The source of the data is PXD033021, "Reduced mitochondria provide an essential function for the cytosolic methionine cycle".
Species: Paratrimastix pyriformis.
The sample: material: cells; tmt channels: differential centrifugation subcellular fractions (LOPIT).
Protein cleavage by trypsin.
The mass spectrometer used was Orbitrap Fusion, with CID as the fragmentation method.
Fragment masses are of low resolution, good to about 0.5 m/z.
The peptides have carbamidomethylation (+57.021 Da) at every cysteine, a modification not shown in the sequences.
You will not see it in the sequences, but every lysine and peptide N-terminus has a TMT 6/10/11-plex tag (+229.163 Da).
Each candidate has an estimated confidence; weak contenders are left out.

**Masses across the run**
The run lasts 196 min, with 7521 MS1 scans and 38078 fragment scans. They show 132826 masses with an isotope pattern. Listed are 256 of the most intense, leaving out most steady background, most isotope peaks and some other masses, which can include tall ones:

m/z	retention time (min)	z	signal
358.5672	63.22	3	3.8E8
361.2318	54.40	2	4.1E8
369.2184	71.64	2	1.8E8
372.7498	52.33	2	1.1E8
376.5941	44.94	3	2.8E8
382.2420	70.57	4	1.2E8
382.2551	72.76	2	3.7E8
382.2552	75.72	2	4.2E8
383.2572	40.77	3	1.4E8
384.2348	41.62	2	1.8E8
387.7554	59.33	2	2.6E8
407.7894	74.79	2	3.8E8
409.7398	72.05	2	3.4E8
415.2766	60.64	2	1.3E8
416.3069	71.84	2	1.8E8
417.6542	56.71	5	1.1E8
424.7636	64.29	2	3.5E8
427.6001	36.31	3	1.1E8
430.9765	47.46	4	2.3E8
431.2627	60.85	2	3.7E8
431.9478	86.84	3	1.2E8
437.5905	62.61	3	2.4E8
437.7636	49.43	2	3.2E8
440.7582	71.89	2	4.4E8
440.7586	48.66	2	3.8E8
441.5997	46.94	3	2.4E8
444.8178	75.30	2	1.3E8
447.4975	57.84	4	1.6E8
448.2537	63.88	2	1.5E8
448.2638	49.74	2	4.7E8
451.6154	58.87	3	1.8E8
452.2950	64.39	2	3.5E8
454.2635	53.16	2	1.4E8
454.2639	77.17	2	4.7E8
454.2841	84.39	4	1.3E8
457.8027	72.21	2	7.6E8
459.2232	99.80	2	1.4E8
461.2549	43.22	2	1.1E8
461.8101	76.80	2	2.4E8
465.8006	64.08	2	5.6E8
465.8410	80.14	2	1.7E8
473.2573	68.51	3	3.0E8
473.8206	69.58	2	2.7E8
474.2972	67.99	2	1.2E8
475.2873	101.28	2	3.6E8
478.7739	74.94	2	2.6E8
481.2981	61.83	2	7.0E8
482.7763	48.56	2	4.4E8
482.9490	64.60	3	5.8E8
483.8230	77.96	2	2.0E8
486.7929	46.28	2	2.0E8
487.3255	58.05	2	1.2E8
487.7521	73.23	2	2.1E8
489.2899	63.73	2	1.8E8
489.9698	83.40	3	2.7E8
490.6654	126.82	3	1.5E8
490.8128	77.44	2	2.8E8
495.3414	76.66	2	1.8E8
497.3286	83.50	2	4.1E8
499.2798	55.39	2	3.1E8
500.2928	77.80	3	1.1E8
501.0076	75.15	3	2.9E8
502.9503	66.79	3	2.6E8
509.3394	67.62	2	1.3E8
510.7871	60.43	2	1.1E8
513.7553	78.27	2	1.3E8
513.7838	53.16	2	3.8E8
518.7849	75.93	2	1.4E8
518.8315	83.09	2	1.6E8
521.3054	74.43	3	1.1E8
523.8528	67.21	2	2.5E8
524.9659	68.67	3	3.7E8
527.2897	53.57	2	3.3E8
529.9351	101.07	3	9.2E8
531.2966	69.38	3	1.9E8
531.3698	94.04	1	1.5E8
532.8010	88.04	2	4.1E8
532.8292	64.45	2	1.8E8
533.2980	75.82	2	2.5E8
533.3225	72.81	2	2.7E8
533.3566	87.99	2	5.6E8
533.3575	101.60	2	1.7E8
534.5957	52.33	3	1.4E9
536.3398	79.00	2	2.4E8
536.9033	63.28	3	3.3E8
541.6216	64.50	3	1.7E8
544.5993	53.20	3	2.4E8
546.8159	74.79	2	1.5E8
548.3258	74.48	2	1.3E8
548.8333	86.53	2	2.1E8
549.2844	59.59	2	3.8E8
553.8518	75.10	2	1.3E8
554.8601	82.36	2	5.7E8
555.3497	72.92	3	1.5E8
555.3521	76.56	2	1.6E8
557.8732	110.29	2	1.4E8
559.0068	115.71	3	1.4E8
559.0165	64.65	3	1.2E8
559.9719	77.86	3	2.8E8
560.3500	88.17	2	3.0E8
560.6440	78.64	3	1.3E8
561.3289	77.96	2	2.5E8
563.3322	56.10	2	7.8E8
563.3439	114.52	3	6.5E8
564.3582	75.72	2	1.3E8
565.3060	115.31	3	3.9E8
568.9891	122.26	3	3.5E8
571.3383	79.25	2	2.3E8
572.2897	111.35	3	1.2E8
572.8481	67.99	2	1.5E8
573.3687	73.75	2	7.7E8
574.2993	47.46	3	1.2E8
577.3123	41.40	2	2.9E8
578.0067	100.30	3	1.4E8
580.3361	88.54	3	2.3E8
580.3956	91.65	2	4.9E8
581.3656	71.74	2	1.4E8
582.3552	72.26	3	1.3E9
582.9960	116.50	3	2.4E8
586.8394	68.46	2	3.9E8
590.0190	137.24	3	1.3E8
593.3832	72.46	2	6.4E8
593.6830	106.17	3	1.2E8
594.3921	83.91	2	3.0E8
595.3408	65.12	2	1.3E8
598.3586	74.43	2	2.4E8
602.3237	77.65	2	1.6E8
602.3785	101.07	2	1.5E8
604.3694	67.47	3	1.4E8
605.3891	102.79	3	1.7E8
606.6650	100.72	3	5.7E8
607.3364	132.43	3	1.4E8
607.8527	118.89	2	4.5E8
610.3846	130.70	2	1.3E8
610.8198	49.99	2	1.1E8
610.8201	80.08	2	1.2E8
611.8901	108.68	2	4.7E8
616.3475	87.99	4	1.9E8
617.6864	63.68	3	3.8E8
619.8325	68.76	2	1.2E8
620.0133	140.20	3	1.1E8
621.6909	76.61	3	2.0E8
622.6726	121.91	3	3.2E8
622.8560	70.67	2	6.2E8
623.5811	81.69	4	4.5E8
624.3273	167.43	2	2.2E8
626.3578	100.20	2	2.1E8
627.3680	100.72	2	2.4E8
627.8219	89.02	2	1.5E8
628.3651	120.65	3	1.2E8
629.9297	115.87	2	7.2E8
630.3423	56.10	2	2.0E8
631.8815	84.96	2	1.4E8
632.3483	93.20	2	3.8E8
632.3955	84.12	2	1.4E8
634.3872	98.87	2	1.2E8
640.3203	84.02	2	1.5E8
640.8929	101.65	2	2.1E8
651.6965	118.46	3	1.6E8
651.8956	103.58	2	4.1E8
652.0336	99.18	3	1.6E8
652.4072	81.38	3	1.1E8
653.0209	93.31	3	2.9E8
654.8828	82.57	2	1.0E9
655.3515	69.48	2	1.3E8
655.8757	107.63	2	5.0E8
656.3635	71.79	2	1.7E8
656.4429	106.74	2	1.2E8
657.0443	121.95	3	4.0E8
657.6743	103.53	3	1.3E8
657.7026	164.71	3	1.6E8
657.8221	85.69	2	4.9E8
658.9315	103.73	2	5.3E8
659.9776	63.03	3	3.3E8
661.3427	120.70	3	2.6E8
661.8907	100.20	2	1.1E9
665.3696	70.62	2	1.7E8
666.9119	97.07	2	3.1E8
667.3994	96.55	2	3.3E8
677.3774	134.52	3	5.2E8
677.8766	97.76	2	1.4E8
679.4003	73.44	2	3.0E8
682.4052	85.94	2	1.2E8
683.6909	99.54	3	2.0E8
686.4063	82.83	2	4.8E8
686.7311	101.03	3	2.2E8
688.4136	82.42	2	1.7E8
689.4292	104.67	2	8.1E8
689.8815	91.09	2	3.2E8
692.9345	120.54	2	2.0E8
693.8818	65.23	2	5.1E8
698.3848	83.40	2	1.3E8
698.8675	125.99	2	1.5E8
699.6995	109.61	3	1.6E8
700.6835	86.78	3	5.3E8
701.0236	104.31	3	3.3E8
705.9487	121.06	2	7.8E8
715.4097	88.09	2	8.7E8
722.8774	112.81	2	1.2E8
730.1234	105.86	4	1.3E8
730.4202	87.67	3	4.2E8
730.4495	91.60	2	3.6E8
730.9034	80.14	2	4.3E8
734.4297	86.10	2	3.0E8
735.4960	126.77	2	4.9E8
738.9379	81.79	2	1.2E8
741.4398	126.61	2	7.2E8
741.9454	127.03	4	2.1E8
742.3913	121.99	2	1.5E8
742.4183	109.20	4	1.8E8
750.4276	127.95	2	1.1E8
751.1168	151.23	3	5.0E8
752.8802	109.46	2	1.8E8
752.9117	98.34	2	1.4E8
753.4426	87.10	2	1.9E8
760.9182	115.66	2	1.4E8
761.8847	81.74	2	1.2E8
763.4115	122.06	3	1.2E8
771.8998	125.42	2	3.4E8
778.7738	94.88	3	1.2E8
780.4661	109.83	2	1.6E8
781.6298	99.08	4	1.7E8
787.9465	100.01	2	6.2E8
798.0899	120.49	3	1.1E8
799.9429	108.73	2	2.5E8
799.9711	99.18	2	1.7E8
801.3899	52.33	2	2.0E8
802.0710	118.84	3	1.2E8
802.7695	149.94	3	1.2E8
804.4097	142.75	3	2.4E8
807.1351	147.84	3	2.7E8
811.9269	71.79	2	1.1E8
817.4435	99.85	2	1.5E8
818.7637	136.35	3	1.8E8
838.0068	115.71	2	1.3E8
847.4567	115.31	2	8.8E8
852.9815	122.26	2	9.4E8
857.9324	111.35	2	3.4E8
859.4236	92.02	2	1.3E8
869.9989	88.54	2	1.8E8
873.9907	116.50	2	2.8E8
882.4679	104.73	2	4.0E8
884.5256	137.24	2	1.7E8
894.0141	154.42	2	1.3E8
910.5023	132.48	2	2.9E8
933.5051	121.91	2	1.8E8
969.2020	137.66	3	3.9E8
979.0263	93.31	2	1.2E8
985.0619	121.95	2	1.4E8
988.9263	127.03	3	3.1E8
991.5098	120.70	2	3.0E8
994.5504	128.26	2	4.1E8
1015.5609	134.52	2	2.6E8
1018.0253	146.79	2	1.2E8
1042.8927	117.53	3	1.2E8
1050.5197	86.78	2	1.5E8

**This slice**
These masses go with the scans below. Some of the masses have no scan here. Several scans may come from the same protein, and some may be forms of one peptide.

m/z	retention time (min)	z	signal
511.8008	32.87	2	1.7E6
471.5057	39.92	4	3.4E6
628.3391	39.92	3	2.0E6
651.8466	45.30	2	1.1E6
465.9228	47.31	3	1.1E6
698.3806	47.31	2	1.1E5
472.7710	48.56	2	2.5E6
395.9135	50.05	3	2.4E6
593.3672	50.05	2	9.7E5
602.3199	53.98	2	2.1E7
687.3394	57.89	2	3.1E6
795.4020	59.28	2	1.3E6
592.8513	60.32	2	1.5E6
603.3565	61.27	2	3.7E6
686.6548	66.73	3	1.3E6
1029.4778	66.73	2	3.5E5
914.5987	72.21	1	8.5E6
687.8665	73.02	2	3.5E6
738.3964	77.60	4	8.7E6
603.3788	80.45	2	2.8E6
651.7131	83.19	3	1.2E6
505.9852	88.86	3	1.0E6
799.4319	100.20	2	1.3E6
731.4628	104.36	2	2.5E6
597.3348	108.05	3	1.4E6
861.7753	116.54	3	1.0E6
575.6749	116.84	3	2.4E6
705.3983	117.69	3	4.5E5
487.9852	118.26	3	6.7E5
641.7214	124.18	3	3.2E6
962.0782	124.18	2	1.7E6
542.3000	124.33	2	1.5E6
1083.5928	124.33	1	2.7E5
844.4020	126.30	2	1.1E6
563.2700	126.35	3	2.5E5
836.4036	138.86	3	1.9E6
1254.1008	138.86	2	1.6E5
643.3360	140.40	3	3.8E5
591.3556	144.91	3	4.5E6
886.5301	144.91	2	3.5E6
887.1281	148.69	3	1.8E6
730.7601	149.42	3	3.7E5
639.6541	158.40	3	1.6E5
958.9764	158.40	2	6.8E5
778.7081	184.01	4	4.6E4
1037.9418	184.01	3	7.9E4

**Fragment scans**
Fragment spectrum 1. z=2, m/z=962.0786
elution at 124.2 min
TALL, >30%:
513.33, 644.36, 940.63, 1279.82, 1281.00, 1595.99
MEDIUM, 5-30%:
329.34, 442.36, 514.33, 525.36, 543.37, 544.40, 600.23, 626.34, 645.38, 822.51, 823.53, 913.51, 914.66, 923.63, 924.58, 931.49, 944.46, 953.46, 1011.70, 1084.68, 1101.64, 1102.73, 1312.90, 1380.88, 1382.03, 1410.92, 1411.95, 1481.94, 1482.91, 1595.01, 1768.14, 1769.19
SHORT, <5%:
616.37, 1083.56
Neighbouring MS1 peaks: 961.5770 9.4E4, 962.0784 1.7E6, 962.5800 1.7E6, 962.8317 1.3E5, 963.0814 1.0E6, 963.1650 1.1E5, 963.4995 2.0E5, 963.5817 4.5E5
Suggested sequence: VLTTPTASTPLVPLAGR (very strong, 99%)
What each peak is: {"513.33": "y5", "822.51": "y8", "923.63": "y9", "1279.82": "y13", "1380.88": "y14", "1481.94": "y15", "1595.01": "y16", "329.34": "b1", "442.36": "b2", "543.37": "b3", "644.36": "b4", "913.51": "b7", "1101.64": "b9", "1410.92": "b12", "525.36": "b3-H2O", "626.34": "b4-H2O", "1083.56": "b9-H2O", "1084.68": "b9-NH3", "616.37": "a4", "953.46": "p-H2O^2", "514.33": "y5 13C", "544.40": "b3 13C", "645.38": "b4 13C", "823.53": "y8 13C", "1102.73": "b9 13C"}

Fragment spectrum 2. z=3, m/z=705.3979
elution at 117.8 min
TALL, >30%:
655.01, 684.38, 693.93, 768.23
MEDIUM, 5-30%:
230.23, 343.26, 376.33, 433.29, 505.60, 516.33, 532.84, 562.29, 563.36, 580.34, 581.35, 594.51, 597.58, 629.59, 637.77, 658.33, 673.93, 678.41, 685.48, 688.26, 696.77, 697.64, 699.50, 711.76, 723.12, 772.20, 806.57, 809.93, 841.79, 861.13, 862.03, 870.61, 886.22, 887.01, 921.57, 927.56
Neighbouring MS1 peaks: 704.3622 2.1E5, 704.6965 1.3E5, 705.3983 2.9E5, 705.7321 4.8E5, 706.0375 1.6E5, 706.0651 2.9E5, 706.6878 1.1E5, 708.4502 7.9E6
Suggested sequence: IPSMIVGHEDLLM[+15.9949]GK (very strong, 99%)
What each peak is: {"376.33": "y1", "433.29": "y2", "580.34": "y3", "806.57": "y5", "921.57": "y6", "594.51": "y8^2", "343.26": "b1", "658.33": "b4", "870.61": "b6", "927.56": "b7", "532.84": "b8^2", "597.58": "b9^2", "655.01": "b10^2", "711.76": "b11^2", "768.23": "b12^2", "841.79": "b13^2", "562.29": "y3-H2O", "861.13": "b14-H2O^2", "699.50": "p-H2O^3", "581.35": "y3 13C"}

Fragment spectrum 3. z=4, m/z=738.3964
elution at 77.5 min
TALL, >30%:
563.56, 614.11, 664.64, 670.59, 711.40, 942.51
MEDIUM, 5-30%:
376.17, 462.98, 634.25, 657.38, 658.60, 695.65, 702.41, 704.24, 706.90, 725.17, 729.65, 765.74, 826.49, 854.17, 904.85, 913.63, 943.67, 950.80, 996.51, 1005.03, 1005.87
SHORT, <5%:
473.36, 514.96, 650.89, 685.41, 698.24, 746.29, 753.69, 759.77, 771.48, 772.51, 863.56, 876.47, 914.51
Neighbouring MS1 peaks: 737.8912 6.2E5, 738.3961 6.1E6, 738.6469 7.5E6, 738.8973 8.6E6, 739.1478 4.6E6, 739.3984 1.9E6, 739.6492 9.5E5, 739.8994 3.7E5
Suggested sequence: QPTTPSTPCTCTYTPPTKPK (very strong, 99%)
What each peak is: {"376.17": "y1", "473.36": "y2", "514.96": "y5^2", "563.56": "y6^2", "614.11": "y7^2", "695.65": "y8^2", "876.47": "y11^2", "1005.03": "y13^2", "670.59": "y13^3", "704.24": "y14^3", "765.74": "y16^3", "657.38": "b4", "942.51": "b7", "650.89": "b10^2", "854.17": "b13-H2O^2", "913.63": "b14^2 or y4-H2O", "943.67": "b7 13C"}

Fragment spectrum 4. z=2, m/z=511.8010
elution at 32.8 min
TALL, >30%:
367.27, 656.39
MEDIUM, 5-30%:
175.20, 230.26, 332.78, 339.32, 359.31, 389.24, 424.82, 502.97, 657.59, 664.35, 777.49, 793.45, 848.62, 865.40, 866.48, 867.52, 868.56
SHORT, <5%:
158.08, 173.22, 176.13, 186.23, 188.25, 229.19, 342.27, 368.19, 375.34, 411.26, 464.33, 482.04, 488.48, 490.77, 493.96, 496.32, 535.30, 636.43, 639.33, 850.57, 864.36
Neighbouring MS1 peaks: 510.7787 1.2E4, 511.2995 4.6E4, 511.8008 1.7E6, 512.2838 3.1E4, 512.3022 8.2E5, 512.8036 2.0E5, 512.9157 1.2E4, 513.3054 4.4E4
Suggested sequence: HPAELAR (very strong, 99%)
What each peak is: {"175.20": "y1", "359.31": "y3", "656.39": "y6", "367.27": "b1", "464.33": "b2", "535.30": "b3", "664.35": "b4", "332.78": "b4^2", "777.49": "b5", "389.24": "b5^2", "848.62": "b6", "424.82": "b6^2", "158.08": "y1-NH3", "229.19": "y2-NH3", "342.27": "y3-NH3", "639.33": "y6-NH3", "339.32": "a1", "636.43": "a4", "502.97": "p-H2O^2", "368.19": "b1 13C", "657.59": "y6 13C"}

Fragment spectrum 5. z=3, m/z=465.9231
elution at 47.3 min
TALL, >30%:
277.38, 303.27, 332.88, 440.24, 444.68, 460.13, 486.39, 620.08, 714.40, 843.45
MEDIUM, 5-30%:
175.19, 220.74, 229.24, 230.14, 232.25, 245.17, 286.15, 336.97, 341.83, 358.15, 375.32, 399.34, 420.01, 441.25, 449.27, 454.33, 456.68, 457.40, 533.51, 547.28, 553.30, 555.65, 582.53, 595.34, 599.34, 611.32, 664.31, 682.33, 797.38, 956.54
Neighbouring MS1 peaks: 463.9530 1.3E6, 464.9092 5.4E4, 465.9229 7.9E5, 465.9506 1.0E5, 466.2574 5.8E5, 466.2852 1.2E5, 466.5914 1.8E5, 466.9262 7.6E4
Suggested sequence: QQLDELHQR (very strong, 99%)
What each peak is: {"175.19": "y1", "303.27": "y2", "440.24": "y3", "220.74": "y3^2", "553.30": "y4", "277.38": "y4^2", "682.33": "y5", "341.83": "y5^2", "797.38": "y6", "399.34": "y6^2", "358.15": "b1", "486.39": "b2", "599.34": "b3", "714.40": "b4", "843.45": "b5", "956.54": "b6", "547.28": "b7^2", "611.32": "b8^2", "286.15": "y2-NH3", "664.31": "y5-H2O", "332.88": "y5-H2O^2", "460.13": "p-H2O^3", "441.25": "y3 13C"}

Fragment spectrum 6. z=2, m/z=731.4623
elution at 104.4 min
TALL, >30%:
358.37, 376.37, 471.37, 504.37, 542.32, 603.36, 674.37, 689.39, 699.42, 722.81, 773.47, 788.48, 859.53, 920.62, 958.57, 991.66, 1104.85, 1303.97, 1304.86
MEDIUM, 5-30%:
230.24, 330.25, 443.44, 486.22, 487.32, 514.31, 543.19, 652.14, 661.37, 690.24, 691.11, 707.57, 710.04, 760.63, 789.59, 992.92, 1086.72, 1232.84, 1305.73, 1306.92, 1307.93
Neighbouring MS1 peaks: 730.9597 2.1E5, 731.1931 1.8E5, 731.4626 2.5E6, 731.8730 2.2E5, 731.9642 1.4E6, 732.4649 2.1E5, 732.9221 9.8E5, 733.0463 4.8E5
Suggested sequence: QLAFVAVQK (very strong, 99%)
What each peak is: {"376.37": "y1", "504.37": "y2", "603.36": "y3", "674.37": "y4", "773.47": "y5", "920.62": "y6", "991.66": "y7", "1104.85": "y8", "471.37": "b2", "542.32": "b3", "689.39": "b4", "788.48": "b5", "859.53": "b6", "958.57": "b7", "1086.72": "b8", "486.22": "y2-H2O", "487.32": "y2-NH3", "330.25": "a1", "443.44": "a2", "514.31": "a3", "661.37": "a4", "760.63": "a5", "358.37": "b1 or y1-H2O", "722.81": "p-H2O^2", "543.19": "b3 13C", "690.24": "b4 13C", "789.59": "b5 13C"}

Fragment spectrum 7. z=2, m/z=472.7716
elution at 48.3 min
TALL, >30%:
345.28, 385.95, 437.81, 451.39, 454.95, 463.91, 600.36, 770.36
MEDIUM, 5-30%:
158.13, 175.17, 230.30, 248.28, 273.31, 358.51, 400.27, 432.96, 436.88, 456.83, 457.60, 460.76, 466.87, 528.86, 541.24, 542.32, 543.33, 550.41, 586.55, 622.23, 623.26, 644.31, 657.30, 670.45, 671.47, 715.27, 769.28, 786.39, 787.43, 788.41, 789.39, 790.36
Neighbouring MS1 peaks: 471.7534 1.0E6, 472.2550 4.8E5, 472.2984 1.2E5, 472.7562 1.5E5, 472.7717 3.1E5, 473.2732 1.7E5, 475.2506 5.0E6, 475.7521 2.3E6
Suggested sequence: DASPGLR (weak, 50%); DASPGIR (very weak, 10%)
Leucine and isoleucine cannot be told apart here.
What each peak is under the best match: {"175.17": "y1", "600.36": "y6", "657.30": "b5", "770.36": "b6", "158.13": "y1-NH3", "345.28": "y3 or b1", "463.91": "p-H2O^2"}

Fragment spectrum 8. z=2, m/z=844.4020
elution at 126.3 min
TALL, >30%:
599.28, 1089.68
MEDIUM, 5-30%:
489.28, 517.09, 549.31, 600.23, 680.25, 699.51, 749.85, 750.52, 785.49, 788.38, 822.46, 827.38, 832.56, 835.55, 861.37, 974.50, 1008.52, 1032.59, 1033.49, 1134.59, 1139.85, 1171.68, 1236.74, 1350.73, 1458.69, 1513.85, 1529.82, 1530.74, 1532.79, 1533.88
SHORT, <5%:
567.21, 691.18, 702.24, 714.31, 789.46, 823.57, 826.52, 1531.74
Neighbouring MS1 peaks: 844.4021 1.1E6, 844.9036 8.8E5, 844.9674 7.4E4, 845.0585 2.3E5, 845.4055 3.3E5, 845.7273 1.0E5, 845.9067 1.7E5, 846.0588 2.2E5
Suggested sequence: GTEYFFDFNYR (very strong, 99%)
What each peak is: {"599.28": "y4", "714.31": "y5", "861.37": "y6", "1008.52": "y7", "1171.68": "y8", "517.09": "b3", "680.25": "b4", "827.38": "b5", "974.50": "b6", "1089.68": "b7", "1236.74": "b8", "1350.73": "b9", "1513.85": "b10", "489.28": "a3", "835.55": "p-H2O^2", "600.23": "y4 13C"}

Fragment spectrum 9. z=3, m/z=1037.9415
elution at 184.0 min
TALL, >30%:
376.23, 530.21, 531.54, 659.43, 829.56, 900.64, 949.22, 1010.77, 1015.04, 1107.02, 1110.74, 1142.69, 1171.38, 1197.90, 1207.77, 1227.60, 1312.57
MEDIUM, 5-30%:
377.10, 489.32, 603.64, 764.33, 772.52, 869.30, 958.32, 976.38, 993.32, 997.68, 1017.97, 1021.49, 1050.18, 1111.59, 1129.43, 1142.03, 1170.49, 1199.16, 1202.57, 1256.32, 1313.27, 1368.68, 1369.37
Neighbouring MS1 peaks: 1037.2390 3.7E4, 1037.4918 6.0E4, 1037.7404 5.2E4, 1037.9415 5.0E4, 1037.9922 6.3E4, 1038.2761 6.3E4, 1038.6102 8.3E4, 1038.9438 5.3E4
Suggested sequence: EIIQGVQLSPAEYQEIALAGLGLLK (strong, 90%)
What each peak is: {"376.23": "y1", "489.32": "y2", "659.43": "y4", "772.52": "y5", "900.64": "y7", "1197.90": "y10", "997.68": "b7", "1110.74": "b8", "1015.04": "b16^2", "1050.18": "b17^2", "1107.02": "b18^2", "1142.03": "b19^2", "1170.49": "b20^2", "1227.60": "b21^2", "1312.57": "b23^2", "829.56": "y6 or b13^2", "949.22": "b15-H2O^2 or y16-H2O^2", "958.32": "y16^2 or b15^2", "1111.59": "b8 13C"}

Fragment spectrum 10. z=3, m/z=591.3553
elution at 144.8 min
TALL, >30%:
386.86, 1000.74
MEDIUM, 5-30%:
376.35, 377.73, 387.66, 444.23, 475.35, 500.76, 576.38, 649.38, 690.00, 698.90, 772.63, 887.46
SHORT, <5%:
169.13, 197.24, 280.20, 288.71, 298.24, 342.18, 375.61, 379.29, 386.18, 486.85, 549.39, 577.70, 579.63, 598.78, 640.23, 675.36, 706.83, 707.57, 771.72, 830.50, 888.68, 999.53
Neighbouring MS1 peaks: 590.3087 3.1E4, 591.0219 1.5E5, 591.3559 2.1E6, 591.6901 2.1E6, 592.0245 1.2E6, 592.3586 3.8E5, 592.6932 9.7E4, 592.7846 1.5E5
Suggested sequence: VWEWGIPVTVK (very strong, 99%)
What each peak is: {"376.35": "y1", "475.35": "y2", "576.38": "y3", "675.36": "y4", "772.63": "y5", "386.86": "y5^2", "887.46": "b5", "444.23": "b5^2", "1000.74": "b6", "500.76": "b6^2", "549.39": "b7^2", "649.38": "b9^2", "698.90": "b10^2", "377.73": "y5-H2O^2", "690.00": "b10-H2O^2"}

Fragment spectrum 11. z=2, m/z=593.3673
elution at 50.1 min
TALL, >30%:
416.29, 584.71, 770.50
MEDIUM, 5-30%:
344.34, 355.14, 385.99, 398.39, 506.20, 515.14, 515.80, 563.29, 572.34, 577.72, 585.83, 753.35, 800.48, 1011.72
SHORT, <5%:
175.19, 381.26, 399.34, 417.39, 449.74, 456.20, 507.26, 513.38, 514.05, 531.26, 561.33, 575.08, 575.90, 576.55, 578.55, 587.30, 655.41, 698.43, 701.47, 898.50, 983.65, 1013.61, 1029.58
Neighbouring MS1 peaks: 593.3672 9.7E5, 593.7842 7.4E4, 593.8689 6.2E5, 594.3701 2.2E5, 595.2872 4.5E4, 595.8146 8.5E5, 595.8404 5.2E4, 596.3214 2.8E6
Suggested sequence: RVAVDQLR (very strong, 99%)
What each peak is: {"175.19": "y1", "416.29": "y3", "531.26": "y4", "701.47": "y6", "800.48": "y7", "655.41": "b4", "770.50": "b5", "385.99": "b5^2", "898.50": "b6", "1011.72": "b7", "513.38": "y4-H2O", "753.35": "b5-NH3", "983.65": "a7", "584.71": "p-H2O^2", "417.39": "y3 13C"}

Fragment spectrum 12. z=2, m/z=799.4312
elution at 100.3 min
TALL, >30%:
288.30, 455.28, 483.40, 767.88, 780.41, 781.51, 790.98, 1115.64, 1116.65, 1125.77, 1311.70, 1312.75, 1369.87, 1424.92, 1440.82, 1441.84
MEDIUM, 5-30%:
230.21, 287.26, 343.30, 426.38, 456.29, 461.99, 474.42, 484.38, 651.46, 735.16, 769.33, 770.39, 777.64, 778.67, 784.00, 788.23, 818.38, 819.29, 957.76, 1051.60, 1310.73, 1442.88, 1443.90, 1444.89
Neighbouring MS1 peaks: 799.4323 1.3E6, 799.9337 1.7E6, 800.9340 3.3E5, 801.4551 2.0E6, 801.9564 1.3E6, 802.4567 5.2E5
Suggested sequence: GPVPAEAAQLMER (strong, 90%)
What each peak is: {"818.38": "y7", "474.42": "y8^2", "1115.64": "y10", "1311.70": "y12", "287.26": "b1", "483.40": "b3", "651.46": "b5", "780.41": "b6", "455.28": "a3", "484.38": "b3 13C", "1312.75": "y12 13C"}

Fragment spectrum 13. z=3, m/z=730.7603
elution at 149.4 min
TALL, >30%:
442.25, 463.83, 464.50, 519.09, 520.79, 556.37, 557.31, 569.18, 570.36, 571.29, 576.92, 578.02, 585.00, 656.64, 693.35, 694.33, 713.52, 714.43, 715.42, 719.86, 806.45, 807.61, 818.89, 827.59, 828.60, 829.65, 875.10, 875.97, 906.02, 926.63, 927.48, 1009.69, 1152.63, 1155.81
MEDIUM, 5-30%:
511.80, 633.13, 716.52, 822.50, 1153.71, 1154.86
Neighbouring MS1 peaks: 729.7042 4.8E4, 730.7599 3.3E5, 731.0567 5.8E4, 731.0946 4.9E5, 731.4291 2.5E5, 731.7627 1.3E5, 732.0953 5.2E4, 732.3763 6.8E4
Suggested sequence: ILLSGNVLDMVIHNGPIR (very strong, 99%)
What each peak is: {"442.25": "y4", "556.37": "y5", "693.35": "y6", "806.45": "y7", "519.09": "y9^2", "633.13": "y11^2", "656.64": "b4", "713.52": "b5", "827.59": "b6", "926.63": "b7", "578.02": "b9^2", "875.10": "b14^2"}

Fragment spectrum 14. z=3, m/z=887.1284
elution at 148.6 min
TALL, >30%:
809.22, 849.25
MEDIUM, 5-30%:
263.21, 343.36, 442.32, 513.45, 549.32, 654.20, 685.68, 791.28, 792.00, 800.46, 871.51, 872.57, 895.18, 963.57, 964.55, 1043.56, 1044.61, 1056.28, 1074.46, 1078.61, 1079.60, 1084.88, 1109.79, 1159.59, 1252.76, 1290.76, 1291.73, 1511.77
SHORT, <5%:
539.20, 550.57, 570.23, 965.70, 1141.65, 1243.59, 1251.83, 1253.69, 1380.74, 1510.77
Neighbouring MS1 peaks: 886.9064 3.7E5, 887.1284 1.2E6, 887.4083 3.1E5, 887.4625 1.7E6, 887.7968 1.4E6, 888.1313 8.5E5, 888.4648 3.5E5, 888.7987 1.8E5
Suggested sequence: LVAGWDGN[+0.9840]GLRPDDATLEGIFGR (very strong, 98%)
What each peak is: {"549.32": "y5", "963.57": "y9", "1078.61": "y10", "1290.76": "y12", "809.22": "y15^2", "895.18": "y17^2", "1109.79": "y21^2", "343.36": "b1", "442.32": "b2", "513.45": "b3", "871.51": "b6", "1043.56": "b8", "685.68": "b11^2", "849.25": "b14^2", "1056.28": "b18^2", "1084.88": "b19^2", "791.28": "b13^2 or y7", "872.57": "b6 13C", "964.55": "y9 13C", "1079.60": "y10 13C", "1291.73": "y12 13C"}

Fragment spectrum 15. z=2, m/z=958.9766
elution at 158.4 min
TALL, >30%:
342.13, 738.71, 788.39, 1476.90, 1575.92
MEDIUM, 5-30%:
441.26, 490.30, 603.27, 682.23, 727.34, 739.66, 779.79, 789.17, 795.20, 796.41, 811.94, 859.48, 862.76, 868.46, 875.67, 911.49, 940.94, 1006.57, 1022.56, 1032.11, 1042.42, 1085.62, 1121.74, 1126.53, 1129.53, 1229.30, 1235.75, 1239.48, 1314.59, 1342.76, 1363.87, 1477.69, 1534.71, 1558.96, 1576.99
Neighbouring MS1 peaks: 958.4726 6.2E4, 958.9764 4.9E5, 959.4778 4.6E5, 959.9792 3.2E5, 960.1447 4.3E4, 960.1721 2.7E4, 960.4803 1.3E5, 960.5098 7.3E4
Suggested sequence: FLLGQSMDNQIVCY (very strong, 99%)
What each peak is: {"342.13": "y2", "441.26": "y3", "682.23": "y5", "796.41": "y6", "911.49": "y7", "1042.42": "y8", "1129.53": "y9", "1314.59": "y11", "490.30": "b2", "603.27": "b3", "788.39": "b5", "875.67": "b6", "1006.57": "b7", "1121.74": "b8", "1235.75": "b9", "1363.87": "b10", "1476.90": "b11", "1575.92": "b12", "1239.48": "y10-H2O", "1558.96": "b12-NH3", "1576.99": "b12 13C"}

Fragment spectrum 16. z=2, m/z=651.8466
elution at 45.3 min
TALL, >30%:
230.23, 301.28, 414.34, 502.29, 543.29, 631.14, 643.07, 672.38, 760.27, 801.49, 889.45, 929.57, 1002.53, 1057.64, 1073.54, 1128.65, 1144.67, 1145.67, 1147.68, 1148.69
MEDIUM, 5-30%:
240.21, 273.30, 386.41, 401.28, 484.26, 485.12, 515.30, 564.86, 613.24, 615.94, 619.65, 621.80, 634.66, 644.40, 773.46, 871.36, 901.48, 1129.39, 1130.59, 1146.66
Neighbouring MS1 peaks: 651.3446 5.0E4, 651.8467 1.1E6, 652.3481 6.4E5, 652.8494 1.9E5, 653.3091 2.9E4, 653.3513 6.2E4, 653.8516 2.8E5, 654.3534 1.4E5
Suggested sequence: ALEEEQQAR (very strong, 99%)
What each peak is: {"502.29": "y4", "760.27": "y6", "889.45": "y7", "1002.53": "y8", "301.28": "b1", "414.34": "b2", "543.29": "b3", "672.38": "b4", "801.49": "b5", "929.57": "b6", "1057.64": "b7", "1128.65": "b8", "484.26": "y4-H2O", "613.24": "y5-H2O", "871.36": "y7-H2O", "273.30": "a1", "386.41": "a2", "515.30": "a3", "644.40": "a4", "773.46": "a5", "901.48": "a6", "643.07": "p-H2O^2"}

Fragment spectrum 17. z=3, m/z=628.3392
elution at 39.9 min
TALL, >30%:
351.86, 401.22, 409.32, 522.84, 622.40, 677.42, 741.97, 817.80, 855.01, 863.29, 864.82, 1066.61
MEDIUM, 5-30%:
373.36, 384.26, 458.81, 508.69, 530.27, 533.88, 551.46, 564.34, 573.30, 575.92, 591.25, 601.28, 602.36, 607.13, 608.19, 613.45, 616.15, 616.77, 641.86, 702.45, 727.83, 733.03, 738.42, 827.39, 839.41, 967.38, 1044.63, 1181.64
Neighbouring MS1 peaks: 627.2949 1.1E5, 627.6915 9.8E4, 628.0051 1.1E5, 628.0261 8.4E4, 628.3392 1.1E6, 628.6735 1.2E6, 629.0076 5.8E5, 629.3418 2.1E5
Suggested sequence: KDDVQTHAEPER (very strong, 99%)
What each peak is: {"401.22": "y3", "530.27": "y4", "601.28": "y5", "738.42": "y6", "839.41": "y7", "967.38": "y8", "1066.61": "y9", "533.88": "y9^2", "1181.64": "y10", "591.25": "y10^2", "702.45": "b2", "351.86": "b2^2", "409.32": "b3^2", "458.81": "b4^2", "1044.63": "b5", "522.84": "b5^2", "573.30": "b6^2", "641.86": "b7^2", "677.42": "b8^2", "741.97": "b9^2", "855.01": "b11^2", "384.26": "y3-NH3", "733.03": "b9-H2O^2", "564.34": "b6-H2O^2 or b11-H2O^3", "622.40": "p-H2O^3", "602.36": "y5 13C"}

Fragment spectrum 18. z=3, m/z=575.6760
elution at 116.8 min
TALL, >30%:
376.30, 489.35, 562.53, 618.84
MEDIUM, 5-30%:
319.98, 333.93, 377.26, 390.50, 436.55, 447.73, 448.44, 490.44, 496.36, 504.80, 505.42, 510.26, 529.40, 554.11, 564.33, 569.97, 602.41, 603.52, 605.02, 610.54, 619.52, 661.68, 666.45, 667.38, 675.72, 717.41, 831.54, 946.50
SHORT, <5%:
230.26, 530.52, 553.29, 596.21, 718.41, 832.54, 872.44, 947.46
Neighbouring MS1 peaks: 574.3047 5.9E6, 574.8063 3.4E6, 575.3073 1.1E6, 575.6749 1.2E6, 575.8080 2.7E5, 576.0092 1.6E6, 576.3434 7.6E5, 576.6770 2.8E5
Suggested sequence: WLHLDNDLIK (very strong, 99%)
What each peak is: {"376.30": "y1", "489.35": "y2", "602.41": "y3", "717.41": "y4", "831.54": "y5", "946.50": "y6", "529.40": "b2", "666.45": "b3", "333.93": "b3^2", "390.50": "b4^2", "447.73": "b5^2", "504.80": "b6^2", "562.53": "b7^2", "618.84": "b8^2", "675.72": "b9^2", "553.29": "b7-H2O^2", "569.97": "p-H2O^3", "377.26": "y1 13C", "490.44": "y2 13C", "603.52": "y3 13C", "718.41": "y4 13C", "832.54": "y5 13C", "947.46": "y6 13C"}

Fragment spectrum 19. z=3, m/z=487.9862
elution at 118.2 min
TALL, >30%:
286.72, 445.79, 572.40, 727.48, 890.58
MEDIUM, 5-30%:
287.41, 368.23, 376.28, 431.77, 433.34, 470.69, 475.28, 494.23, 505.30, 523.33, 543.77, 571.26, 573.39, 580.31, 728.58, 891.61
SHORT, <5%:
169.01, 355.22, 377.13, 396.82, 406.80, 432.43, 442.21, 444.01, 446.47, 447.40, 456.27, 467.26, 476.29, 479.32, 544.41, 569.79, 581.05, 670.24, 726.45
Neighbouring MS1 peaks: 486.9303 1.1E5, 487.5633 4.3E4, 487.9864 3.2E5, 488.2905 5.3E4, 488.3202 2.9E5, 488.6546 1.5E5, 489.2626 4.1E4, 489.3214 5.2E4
Suggested sequence: ILLTGYPVK (very strong, 99%)
What each peak is: {"376.28": "y1", "475.28": "y2", "572.40": "y3", "286.72": "y3^2", "368.23": "y4^2", "396.82": "y5^2", "447.40": "y6^2", "456.27": "b2", "727.48": "b5", "890.58": "b6", "445.79": "b6^2", "543.77": "b8^2", "355.22": "b5-H2O^2", "377.13": "y1 13C", "476.29": "y2 13C", "573.39": "y3 13C", "728.58": "b5 13C", "891.61": "b6 13C"}

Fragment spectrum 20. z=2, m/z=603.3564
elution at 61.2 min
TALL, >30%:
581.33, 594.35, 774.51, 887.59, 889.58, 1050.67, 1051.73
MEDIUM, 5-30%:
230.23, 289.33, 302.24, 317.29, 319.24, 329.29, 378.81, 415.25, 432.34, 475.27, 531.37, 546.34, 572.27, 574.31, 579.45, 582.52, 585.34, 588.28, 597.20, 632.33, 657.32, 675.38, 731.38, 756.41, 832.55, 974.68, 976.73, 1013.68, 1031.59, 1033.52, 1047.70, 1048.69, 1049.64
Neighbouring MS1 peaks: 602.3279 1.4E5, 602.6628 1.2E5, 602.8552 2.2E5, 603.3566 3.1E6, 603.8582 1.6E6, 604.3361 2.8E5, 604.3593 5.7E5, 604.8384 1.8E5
Suggested sequence: SGTVTVISGR (very strong, 99%)
What each peak is: {"319.24": "y3", "432.34": "y4", "531.37": "y5", "632.33": "y6", "731.38": "y7", "832.55": "y8", "889.58": "y9", "317.29": "b1", "475.27": "b3", "574.31": "b4", "675.38": "b5", "774.51": "b6", "887.59": "b7", "974.68": "b8", "1031.59": "b9", "302.24": "y3-NH3", "415.25": "y4-NH3", "657.32": "b5-H2O", "756.41": "b6-H2O", "1013.68": "b9-H2O", "289.33": "a1", "546.34": "a4", "594.35": "p-H2O^2"}

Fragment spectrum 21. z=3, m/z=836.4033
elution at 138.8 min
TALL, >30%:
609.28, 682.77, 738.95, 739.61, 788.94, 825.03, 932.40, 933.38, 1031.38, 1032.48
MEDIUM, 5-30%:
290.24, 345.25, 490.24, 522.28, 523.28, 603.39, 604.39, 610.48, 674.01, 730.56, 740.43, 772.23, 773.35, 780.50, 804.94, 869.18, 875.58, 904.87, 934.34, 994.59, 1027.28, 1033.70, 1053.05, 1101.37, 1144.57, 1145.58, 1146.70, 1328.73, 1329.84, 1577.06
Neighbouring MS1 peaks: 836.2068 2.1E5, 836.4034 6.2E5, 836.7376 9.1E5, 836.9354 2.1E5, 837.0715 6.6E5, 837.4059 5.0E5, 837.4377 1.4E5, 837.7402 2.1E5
Against scan 15, this peptide measures about 590.25 Da heavier. The peaks in common include that scan's b2, b3 and b6. Moved by the same mass: that scan's y2 to 932.40 (y7 here), y3 to 1031.38 (y8 here).
Suggested sequence: FLLGQSMDNQIVCYSTMDR (very strong, 99%)
What each peak is: {"290.24": "y2", "522.28": "y4", "609.28": "y5", "772.23": "y6", "932.40": "y7", "1031.38": "y8", "1144.57": "y9", "490.24": "b2", "603.39": "b3", "875.58": "b6", "682.77": "b10^2", "738.95": "b11^2", "523.28": "y4 13C", "773.35": "y6 13C"}

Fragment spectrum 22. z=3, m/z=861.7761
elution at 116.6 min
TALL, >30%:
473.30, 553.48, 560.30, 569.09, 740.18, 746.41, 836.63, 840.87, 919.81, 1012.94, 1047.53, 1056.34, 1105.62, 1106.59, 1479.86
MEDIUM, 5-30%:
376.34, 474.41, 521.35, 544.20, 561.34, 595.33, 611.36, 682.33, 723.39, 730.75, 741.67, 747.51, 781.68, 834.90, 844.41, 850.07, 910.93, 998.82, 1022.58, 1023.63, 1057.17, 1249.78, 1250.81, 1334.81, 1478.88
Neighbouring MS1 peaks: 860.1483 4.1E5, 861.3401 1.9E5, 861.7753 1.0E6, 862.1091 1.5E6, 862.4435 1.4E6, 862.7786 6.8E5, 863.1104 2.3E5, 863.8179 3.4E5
Suggested sequence: IHDQIWGGINDPM[+15.9949]DWSPK (very strong, 99%)
What each peak is: {"376.34": "y1", "473.30": "y2", "560.30": "y3", "746.41": "y4", "1105.62": "y7", "553.48": "y7^2", "1334.81": "y9", "781.68": "y12^2", "595.33": "b3", "723.39": "b4", "836.63": "b5", "1022.58": "b6", "569.09": "b8^2", "1249.78": "b9", "682.33": "b10^2", "1478.88": "b11", "740.18": "b11^2", "919.81": "b14^2", "1012.94": "b15^2", "1056.34": "b16^2", "844.41": "y5-NH3", "910.93": "b14-NH3^2 or b14-H2O^2", "474.41": "y2 13C", "561.34": "y3 13C", "1106.59": "y7 13C", "1250.81": "b9 13C"}

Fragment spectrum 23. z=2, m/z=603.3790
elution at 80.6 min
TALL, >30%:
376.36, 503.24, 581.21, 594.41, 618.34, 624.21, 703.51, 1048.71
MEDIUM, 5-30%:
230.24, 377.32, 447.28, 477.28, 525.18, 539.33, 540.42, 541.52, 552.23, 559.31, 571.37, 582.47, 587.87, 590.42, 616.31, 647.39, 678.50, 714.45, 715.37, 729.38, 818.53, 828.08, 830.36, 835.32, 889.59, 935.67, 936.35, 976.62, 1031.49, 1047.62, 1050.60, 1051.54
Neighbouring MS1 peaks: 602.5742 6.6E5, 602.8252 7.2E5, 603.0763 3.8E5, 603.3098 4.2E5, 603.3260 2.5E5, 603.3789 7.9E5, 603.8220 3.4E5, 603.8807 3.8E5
Suggested sequence: SADILTK (very strong, 99%)
What each peak is: {"376.36": "y1", "477.28": "y2", "590.42": "y3", "703.51": "y4", "818.53": "y5", "889.59": "y6", "503.24": "b3", "616.31": "b4", "729.38": "b5", "830.36": "b6", "594.41": "p-H2O^2"}

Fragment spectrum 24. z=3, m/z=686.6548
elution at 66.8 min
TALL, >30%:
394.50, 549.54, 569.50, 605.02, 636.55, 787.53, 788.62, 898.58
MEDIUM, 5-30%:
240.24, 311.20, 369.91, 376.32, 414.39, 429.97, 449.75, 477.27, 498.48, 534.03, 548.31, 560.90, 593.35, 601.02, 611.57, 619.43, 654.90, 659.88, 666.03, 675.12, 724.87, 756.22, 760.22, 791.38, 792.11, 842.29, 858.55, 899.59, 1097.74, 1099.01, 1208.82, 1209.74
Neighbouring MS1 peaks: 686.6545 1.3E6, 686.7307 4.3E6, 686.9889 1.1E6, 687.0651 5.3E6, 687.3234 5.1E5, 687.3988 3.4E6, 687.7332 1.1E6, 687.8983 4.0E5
Suggested sequence: NEDEFQQTDEGCK (strong, 90%)
What each peak is: {"376.32": "y1", "593.35": "y3", "534.03": "y7^2", "560.90": "b7^2", "611.57": "b8^2", "842.29": "b12^2", "659.88": "b9-H2O^2"}

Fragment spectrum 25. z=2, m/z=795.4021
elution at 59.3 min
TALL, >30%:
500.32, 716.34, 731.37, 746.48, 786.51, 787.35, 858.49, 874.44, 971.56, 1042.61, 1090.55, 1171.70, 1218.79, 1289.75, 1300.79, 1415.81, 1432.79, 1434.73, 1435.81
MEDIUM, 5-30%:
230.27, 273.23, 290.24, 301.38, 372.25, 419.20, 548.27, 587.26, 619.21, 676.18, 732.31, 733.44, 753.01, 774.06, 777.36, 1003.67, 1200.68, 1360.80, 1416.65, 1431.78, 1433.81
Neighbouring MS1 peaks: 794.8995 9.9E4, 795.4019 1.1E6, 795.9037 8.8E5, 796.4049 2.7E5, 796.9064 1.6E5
Suggested sequence: AAQSEAALAEEDR (very strong, 99%)
What each peak is: {"290.24": "y2", "419.20": "y3", "548.27": "y4", "619.21": "y5", "874.44": "y8", "1003.67": "y9", "1090.55": "y10", "1218.79": "y11", "1289.75": "y12", "301.38": "b1", "372.25": "b2", "500.32": "b3", "587.26": "b4", "716.34": "b5", "858.49": "b7", "971.56": "b8", "1042.61": "b9", "1171.70": "b10", "1300.79": "b11", "1415.81": "b12", "1200.68": "y11-H2O", "273.23": "a1", "786.51": "p-H2O^2", "1416.65": "b12 13C"}

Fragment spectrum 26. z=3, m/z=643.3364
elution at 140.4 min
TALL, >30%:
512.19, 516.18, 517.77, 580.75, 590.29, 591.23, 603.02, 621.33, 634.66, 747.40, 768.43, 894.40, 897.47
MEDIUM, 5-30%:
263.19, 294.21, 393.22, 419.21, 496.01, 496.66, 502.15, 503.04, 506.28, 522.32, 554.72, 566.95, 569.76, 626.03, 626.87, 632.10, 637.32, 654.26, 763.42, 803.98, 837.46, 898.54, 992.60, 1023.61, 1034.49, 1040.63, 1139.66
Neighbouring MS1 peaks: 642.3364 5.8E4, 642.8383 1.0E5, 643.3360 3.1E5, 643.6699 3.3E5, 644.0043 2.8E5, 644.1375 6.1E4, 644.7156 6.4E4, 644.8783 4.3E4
Suggested sequence: AGLFEFHEFVEAFR (very strong, 99%)
What each peak is: {"393.22": "y3", "522.32": "y4", "621.33": "y5", "768.43": "y6", "897.47": "y7", "1034.49": "y8", "517.77": "y8^2", "591.23": "y9^2", "747.40": "b5", "894.40": "b6", "516.18": "b7^2", "580.75": "b8^2", "654.26": "b9^2", "803.98": "b12^2", "637.32": "p-H2O^3", "898.54": "y7 13C"}

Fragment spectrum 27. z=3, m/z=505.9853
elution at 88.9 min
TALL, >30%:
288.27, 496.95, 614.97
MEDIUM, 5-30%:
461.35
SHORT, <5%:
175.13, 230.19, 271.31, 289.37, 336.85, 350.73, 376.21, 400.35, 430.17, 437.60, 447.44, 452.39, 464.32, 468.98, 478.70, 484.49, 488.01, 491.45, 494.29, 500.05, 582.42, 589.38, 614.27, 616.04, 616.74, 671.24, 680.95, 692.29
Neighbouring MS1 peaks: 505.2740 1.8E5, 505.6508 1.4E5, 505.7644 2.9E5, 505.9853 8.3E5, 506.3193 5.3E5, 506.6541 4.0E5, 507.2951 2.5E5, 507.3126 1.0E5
Suggested sequence: KIVQWDLR (very strong, 99%)
What each peak is: {"175.13": "y1", "288.27": "y2", "464.32": "b4^2", "614.97": "b6^2", "271.31": "y2-NH3", "500.05": "p-H2O^3"}

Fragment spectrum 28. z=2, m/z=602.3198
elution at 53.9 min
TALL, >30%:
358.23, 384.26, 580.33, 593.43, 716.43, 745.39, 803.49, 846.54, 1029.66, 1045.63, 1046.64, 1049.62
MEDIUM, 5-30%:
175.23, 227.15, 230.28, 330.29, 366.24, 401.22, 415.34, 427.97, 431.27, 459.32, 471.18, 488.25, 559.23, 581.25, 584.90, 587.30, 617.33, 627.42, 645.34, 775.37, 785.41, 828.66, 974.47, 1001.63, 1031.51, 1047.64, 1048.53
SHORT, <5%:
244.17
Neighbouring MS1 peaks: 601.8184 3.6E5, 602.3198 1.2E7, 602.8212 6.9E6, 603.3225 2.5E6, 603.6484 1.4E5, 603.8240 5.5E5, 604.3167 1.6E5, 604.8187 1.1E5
Suggested sequence: QTWASPER (very strong, 99%)
What each peak is: {"175.23": "y1", "401.22": "y3", "488.25": "y4", "559.23": "y5", "745.39": "y6", "846.54": "y7", "358.23": "b1", "459.32": "b2", "645.34": "b3", "716.43": "b4", "803.49": "b5", "1029.66": "b7", "384.26": "y3-NH3", "471.18": "y4-NH3", "627.42": "b3-H2O", "785.41": "b5-H2O", "330.29": "a1", "431.27": "a2", "617.33": "a3", "593.43": "p-H2O^2"}

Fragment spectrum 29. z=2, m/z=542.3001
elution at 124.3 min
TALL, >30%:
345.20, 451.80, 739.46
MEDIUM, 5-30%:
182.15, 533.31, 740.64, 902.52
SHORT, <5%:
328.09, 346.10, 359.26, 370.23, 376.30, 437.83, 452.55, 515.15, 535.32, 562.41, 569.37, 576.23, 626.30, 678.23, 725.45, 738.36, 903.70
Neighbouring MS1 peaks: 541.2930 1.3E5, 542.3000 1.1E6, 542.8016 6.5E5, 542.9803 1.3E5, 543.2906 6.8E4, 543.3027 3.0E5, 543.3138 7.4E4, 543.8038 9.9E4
Suggested sequence: EPLGIYY (very strong, 98%)
What each peak is: {"182.15": "y1", "345.20": "y2", "725.45": "y6", "359.26": "b1", "569.37": "b3", "626.30": "b4", "739.46": "b5", "902.52": "b6", "533.31": "p-H2O^2", "740.64": "b5 13C", "903.70": "b6 13C"}

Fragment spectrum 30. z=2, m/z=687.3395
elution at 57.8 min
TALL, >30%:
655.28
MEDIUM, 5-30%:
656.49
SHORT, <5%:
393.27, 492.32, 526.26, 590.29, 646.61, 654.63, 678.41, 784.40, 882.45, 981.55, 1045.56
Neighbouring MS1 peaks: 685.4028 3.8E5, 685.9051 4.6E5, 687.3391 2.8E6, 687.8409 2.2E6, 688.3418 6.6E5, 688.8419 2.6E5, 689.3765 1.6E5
Suggested sequence: YVYENM[+15.9949]PGR (very strong, 99%)
What each peak is: {"393.27": "b1", "492.32": "b2", "655.28": "b3", "784.40": "b4", "1045.56": "b6", "678.41": "p-H2O^2"}

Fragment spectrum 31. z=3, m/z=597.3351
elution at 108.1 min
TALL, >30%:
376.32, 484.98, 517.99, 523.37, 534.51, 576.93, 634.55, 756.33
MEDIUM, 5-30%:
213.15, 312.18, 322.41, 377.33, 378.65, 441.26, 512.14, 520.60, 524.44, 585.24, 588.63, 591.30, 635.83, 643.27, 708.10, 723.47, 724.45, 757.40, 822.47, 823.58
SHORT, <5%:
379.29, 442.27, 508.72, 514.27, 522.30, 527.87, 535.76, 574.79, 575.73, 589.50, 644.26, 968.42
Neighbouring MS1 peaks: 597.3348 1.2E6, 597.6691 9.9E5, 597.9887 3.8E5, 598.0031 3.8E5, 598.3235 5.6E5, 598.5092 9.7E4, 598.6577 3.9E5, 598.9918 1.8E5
Suggested sequence: FHELPDVEAFK (very strong, 99%)
What each peak is: {"376.32": "y1", "523.37": "y2", "723.47": "y4", "822.47": "y5", "517.99": "y7^2", "514.27": "b2", "643.27": "b3", "322.41": "b3^2", "756.33": "b4", "378.65": "b4^2", "968.42": "b6", "484.98": "b6^2", "534.51": "b7^2", "634.55": "b9^2", "708.10": "b10^2", "524.44": "y2 13C", "724.45": "y4 13C", "757.40": "b4 13C"}

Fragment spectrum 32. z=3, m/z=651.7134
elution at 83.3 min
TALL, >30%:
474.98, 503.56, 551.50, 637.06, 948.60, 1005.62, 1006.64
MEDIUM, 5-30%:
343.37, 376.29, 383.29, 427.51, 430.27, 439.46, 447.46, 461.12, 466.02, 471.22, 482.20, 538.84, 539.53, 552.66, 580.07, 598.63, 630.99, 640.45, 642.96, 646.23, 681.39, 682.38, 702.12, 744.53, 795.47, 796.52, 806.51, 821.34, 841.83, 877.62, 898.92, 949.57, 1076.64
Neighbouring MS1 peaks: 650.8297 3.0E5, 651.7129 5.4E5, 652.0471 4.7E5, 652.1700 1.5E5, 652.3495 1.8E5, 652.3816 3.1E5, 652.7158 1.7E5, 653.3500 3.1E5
Suggested sequence: HLAPTQAPINPIGAAPR (very strong, 99%)
What each peak is: {"343.37": "y3", "471.22": "y5", "681.39": "y7", "795.47": "y8", "1005.62": "y10", "503.56": "y10^2", "1076.64": "y11", "538.84": "y11^2", "702.12": "y14^2", "551.50": "b3", "877.62": "b6", "439.46": "b6^2", "948.60": "b7", "474.98": "b7^2", "580.07": "b9^2", "637.06": "b10^2", "841.83": "b15^2", "552.66": "b3 13C", "682.38": "y7 13C", "796.52": "y8 13C", "949.57": "b7 13C"}

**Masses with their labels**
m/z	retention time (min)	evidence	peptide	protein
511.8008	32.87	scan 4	HPAELAR	Glycosyl hydrolase family 13 catalytic domain-containing protein (A0ABQ8UEV0)
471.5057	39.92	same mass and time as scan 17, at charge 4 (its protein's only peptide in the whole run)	KDDVQTHAEPER	UNC93-like protein MFSD11 (A0ABQ8UU54) (rests on one peptide)
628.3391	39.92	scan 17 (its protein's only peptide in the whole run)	KDDVQTHAEPER	UNC93-like protein MFSD11 (A0ABQ8UU54) (rests on one peptide)
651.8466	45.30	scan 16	ALEEEQQAR	Cilia- and flagella-associated protein 57 (A0ABQ8UFZ9)
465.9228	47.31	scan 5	QQLDELHQR	Cilia- and flagella-associated protein 57 (A0ABQ8UFZ9)
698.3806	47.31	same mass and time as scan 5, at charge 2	QQLDELHQR	Cilia- and flagella-associated protein 57 (A0ABQ8UFZ9)
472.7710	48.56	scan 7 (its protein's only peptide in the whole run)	DASPGLR (only a guess)	Phosphatidylinositol 3 (A0ABQ8UB30), if the peptide is right (rests on one peptide)
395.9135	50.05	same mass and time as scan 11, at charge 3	RVAVDQLR	Glycosyl hydrolase family 13 catalytic domain-containing protein (A0ABQ8UEV0)
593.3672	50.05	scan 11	RVAVDQLR	Glycosyl hydrolase family 13 catalytic domain-containing protein (A0ABQ8UEV0)
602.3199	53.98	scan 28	QTWASPER	Hexosyltransferase (A0ABQ8U6T3)
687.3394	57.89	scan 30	YVYENM[+15.9949]PGR	Hexosyltransferase (A0ABQ8U6T3)
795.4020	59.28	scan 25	AAQSEAALAEEDR	Cilia- and flagella-associated protein 57 (A0ABQ8UFZ9)
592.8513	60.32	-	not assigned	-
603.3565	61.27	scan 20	SGTVTVISGR	Pre-mRNA-processing factor 17 (A0ABQ8U971)
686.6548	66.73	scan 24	NEDEFQQTDEGCK	Cilia- and flagella-associated protein 57 (A0ABQ8UFZ9)
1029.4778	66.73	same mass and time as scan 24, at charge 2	NEDEFQQTDEGCK	Cilia- and flagella-associated protein 57 (A0ABQ8UFZ9)
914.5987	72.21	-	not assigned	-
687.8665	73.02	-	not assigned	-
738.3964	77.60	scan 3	QPTTPSTPCTCTYTPPTKPK	Hexosyltransferase (A0ABQ8U6T3)
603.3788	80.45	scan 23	SADILTK	Cilia- and flagella-associated protein 57 (A0ABQ8UFZ9)
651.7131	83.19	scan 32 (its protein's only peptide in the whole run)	HLAPTQAPINPIGAAPR	Putative tRNA (cytidine(32)/guanosine(34)-2'-O)-methyltransferase (A0ABQ8UR94) (rests on one peptide)
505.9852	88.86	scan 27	KIVQWDLR	Pre-mRNA-processing factor 17 (A0ABQ8U971)
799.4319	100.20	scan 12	GPVPAEAAQLMER	Cilia- and flagella-associated protein 57 (A0ABQ8UFZ9)
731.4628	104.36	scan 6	QLAFVAVQK	Divalent Anion:Na+ Symporter (A0ABQ8UB76)
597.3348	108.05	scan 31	FHELPDVEAFK	Divalent Anion:Na+ Symporter (A0ABQ8UB76)
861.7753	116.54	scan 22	IHDQIWGGINDPM[+15.9949]DWSPK	Hexosyltransferase (A0ABQ8U6T3)
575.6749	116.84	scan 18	WLHLDNDLIK	Hexosyltransferase (A0ABQ8U6T3)
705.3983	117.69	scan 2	IPSMIVGHEDLLM[+15.9949]GK	Hexosyltransferase (A0ABQ8U6T3)
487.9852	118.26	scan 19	ILLTGYPVK	Pre-rRNA-processing protein TSR1 (A0ABQ8UDH2)
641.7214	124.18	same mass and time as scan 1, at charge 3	VLTTPTASTPLVPLAGR	Pre-rRNA-processing protein TSR1 (A0ABQ8UDH2)
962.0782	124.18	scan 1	VLTTPTASTPLVPLAGR	Pre-rRNA-processing protein TSR1 (A0ABQ8UDH2)
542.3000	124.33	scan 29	EPLGIYY	Hexosyltransferase (A0ABQ8U6T3)
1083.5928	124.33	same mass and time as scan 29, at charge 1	EPLGIYY	Hexosyltransferase (A0ABQ8U6T3)
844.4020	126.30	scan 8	GTEYFFDFNYR	Glycosyl hydrolase family 13 catalytic domain-containing protein (A0ABQ8UEV0)
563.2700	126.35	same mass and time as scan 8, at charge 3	GTEYFFDFNYR	Glycosyl hydrolase family 13 catalytic domain-containing protein (A0ABQ8UEV0)
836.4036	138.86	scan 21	FLLGQSMDNQIVCYSTMDR	Pre-mRNA-processing factor 17 (A0ABQ8U971)
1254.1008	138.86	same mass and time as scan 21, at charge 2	FLLGQSMDNQIVCYSTMDR	Pre-mRNA-processing factor 17 (A0ABQ8U971)
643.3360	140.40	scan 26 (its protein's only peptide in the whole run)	AGLFEFHEFVEAFR	CBL-interacting serine/threonine-protein kinase 15 (A0ABQ8UP48) (rests on one peptide)
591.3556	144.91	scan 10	VWEWGIPVTVK	Pre-mRNA-processing factor 17 (A0ABQ8U971)
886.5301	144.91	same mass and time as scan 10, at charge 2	VWEWGIPVTVK	Pre-mRNA-processing factor 17 (A0ABQ8U971)
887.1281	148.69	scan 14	LVAGWDGN[+0.9840]GLRPDDATLEGIFGR	Glycosyl hydrolase family 13 catalytic domain-containing protein (A0ABQ8UEV0)
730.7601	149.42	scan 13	ILLSGNVLDMVIHNGPIR	Cilia- and flagella-associated protein 57 (A0ABQ8UFZ9)
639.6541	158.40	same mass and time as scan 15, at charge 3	FLLGQSMDNQIVCY	Pre-mRNA-processing factor 17 (A0ABQ8U971)
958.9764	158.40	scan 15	FLLGQSMDNQIVCY	Pre-mRNA-processing factor 17 (A0ABQ8U971)
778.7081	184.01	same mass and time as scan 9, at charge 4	EIIQGVQLSPAEYQEIALAGLGLLK	Glycosyl hydrolase family 13 catalytic domain-containing protein (A0ABQ8UEV0)
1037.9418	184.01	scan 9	EIIQGVQLSPAEYQEIALAGLGLLK	Glycosyl hydrolase family 13 catalytic domain-containing protein (A0ABQ8UEV0)

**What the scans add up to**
- Scans 1 and 19: 2 peptides of Pre-rRNA-processing protein TSR1 (PAPYR_7241, A0ABQ8UDH2). These scans cover residues 515-523 and 600-616 of its 648 residues.
- Scans 2, 3, 18, 22, 28, 29 and 30: 7 peptides of Hexosyltransferase (PAPYR_10040, A0ABQ8U6T3). These scans cover residues 55-74, 105-112, 184-192, 218-224, 253-277 and 287-304 of its 344 residues.
- Scans 4, 8, 9, 11 and 14: 5 peptides of Glycosyl hydrolase family 13 catalytic domain-containing protein (PAPYR_8354, A0ABQ8UEV0). These scans cover residues 102-124, 354-364, 370-377, 380-386 and 443-467 of its 596 residues.
- Scans 5, 12, 13, 16, 23, 24 and 25: 7 peptides of Cilia- and flagella-associated protein 57 (PAPYR_6134, A0ABQ8UFZ9). These scans cover residues 173-179, 378-395, 485-497, 519-527, 575-583, 602-614 and 1057-1069 of its 1096 residues.
- Scans 6 and 31: 2 peptides of Divalent Anion:Na+ Symporter (PAPYR_10661, A0ABQ8UB76). These scans cover residues 6-14 and 298-308 of its 982 residues.
- Scans 10, 15, 20, 21 and 27: 5 peptides of Pre-mRNA-processing factor 17 (PAPYR_11508, A0ABQ8U971). These scans cover residues 308-317, 486-493, 531-541 and 562-580 of its 666 residues.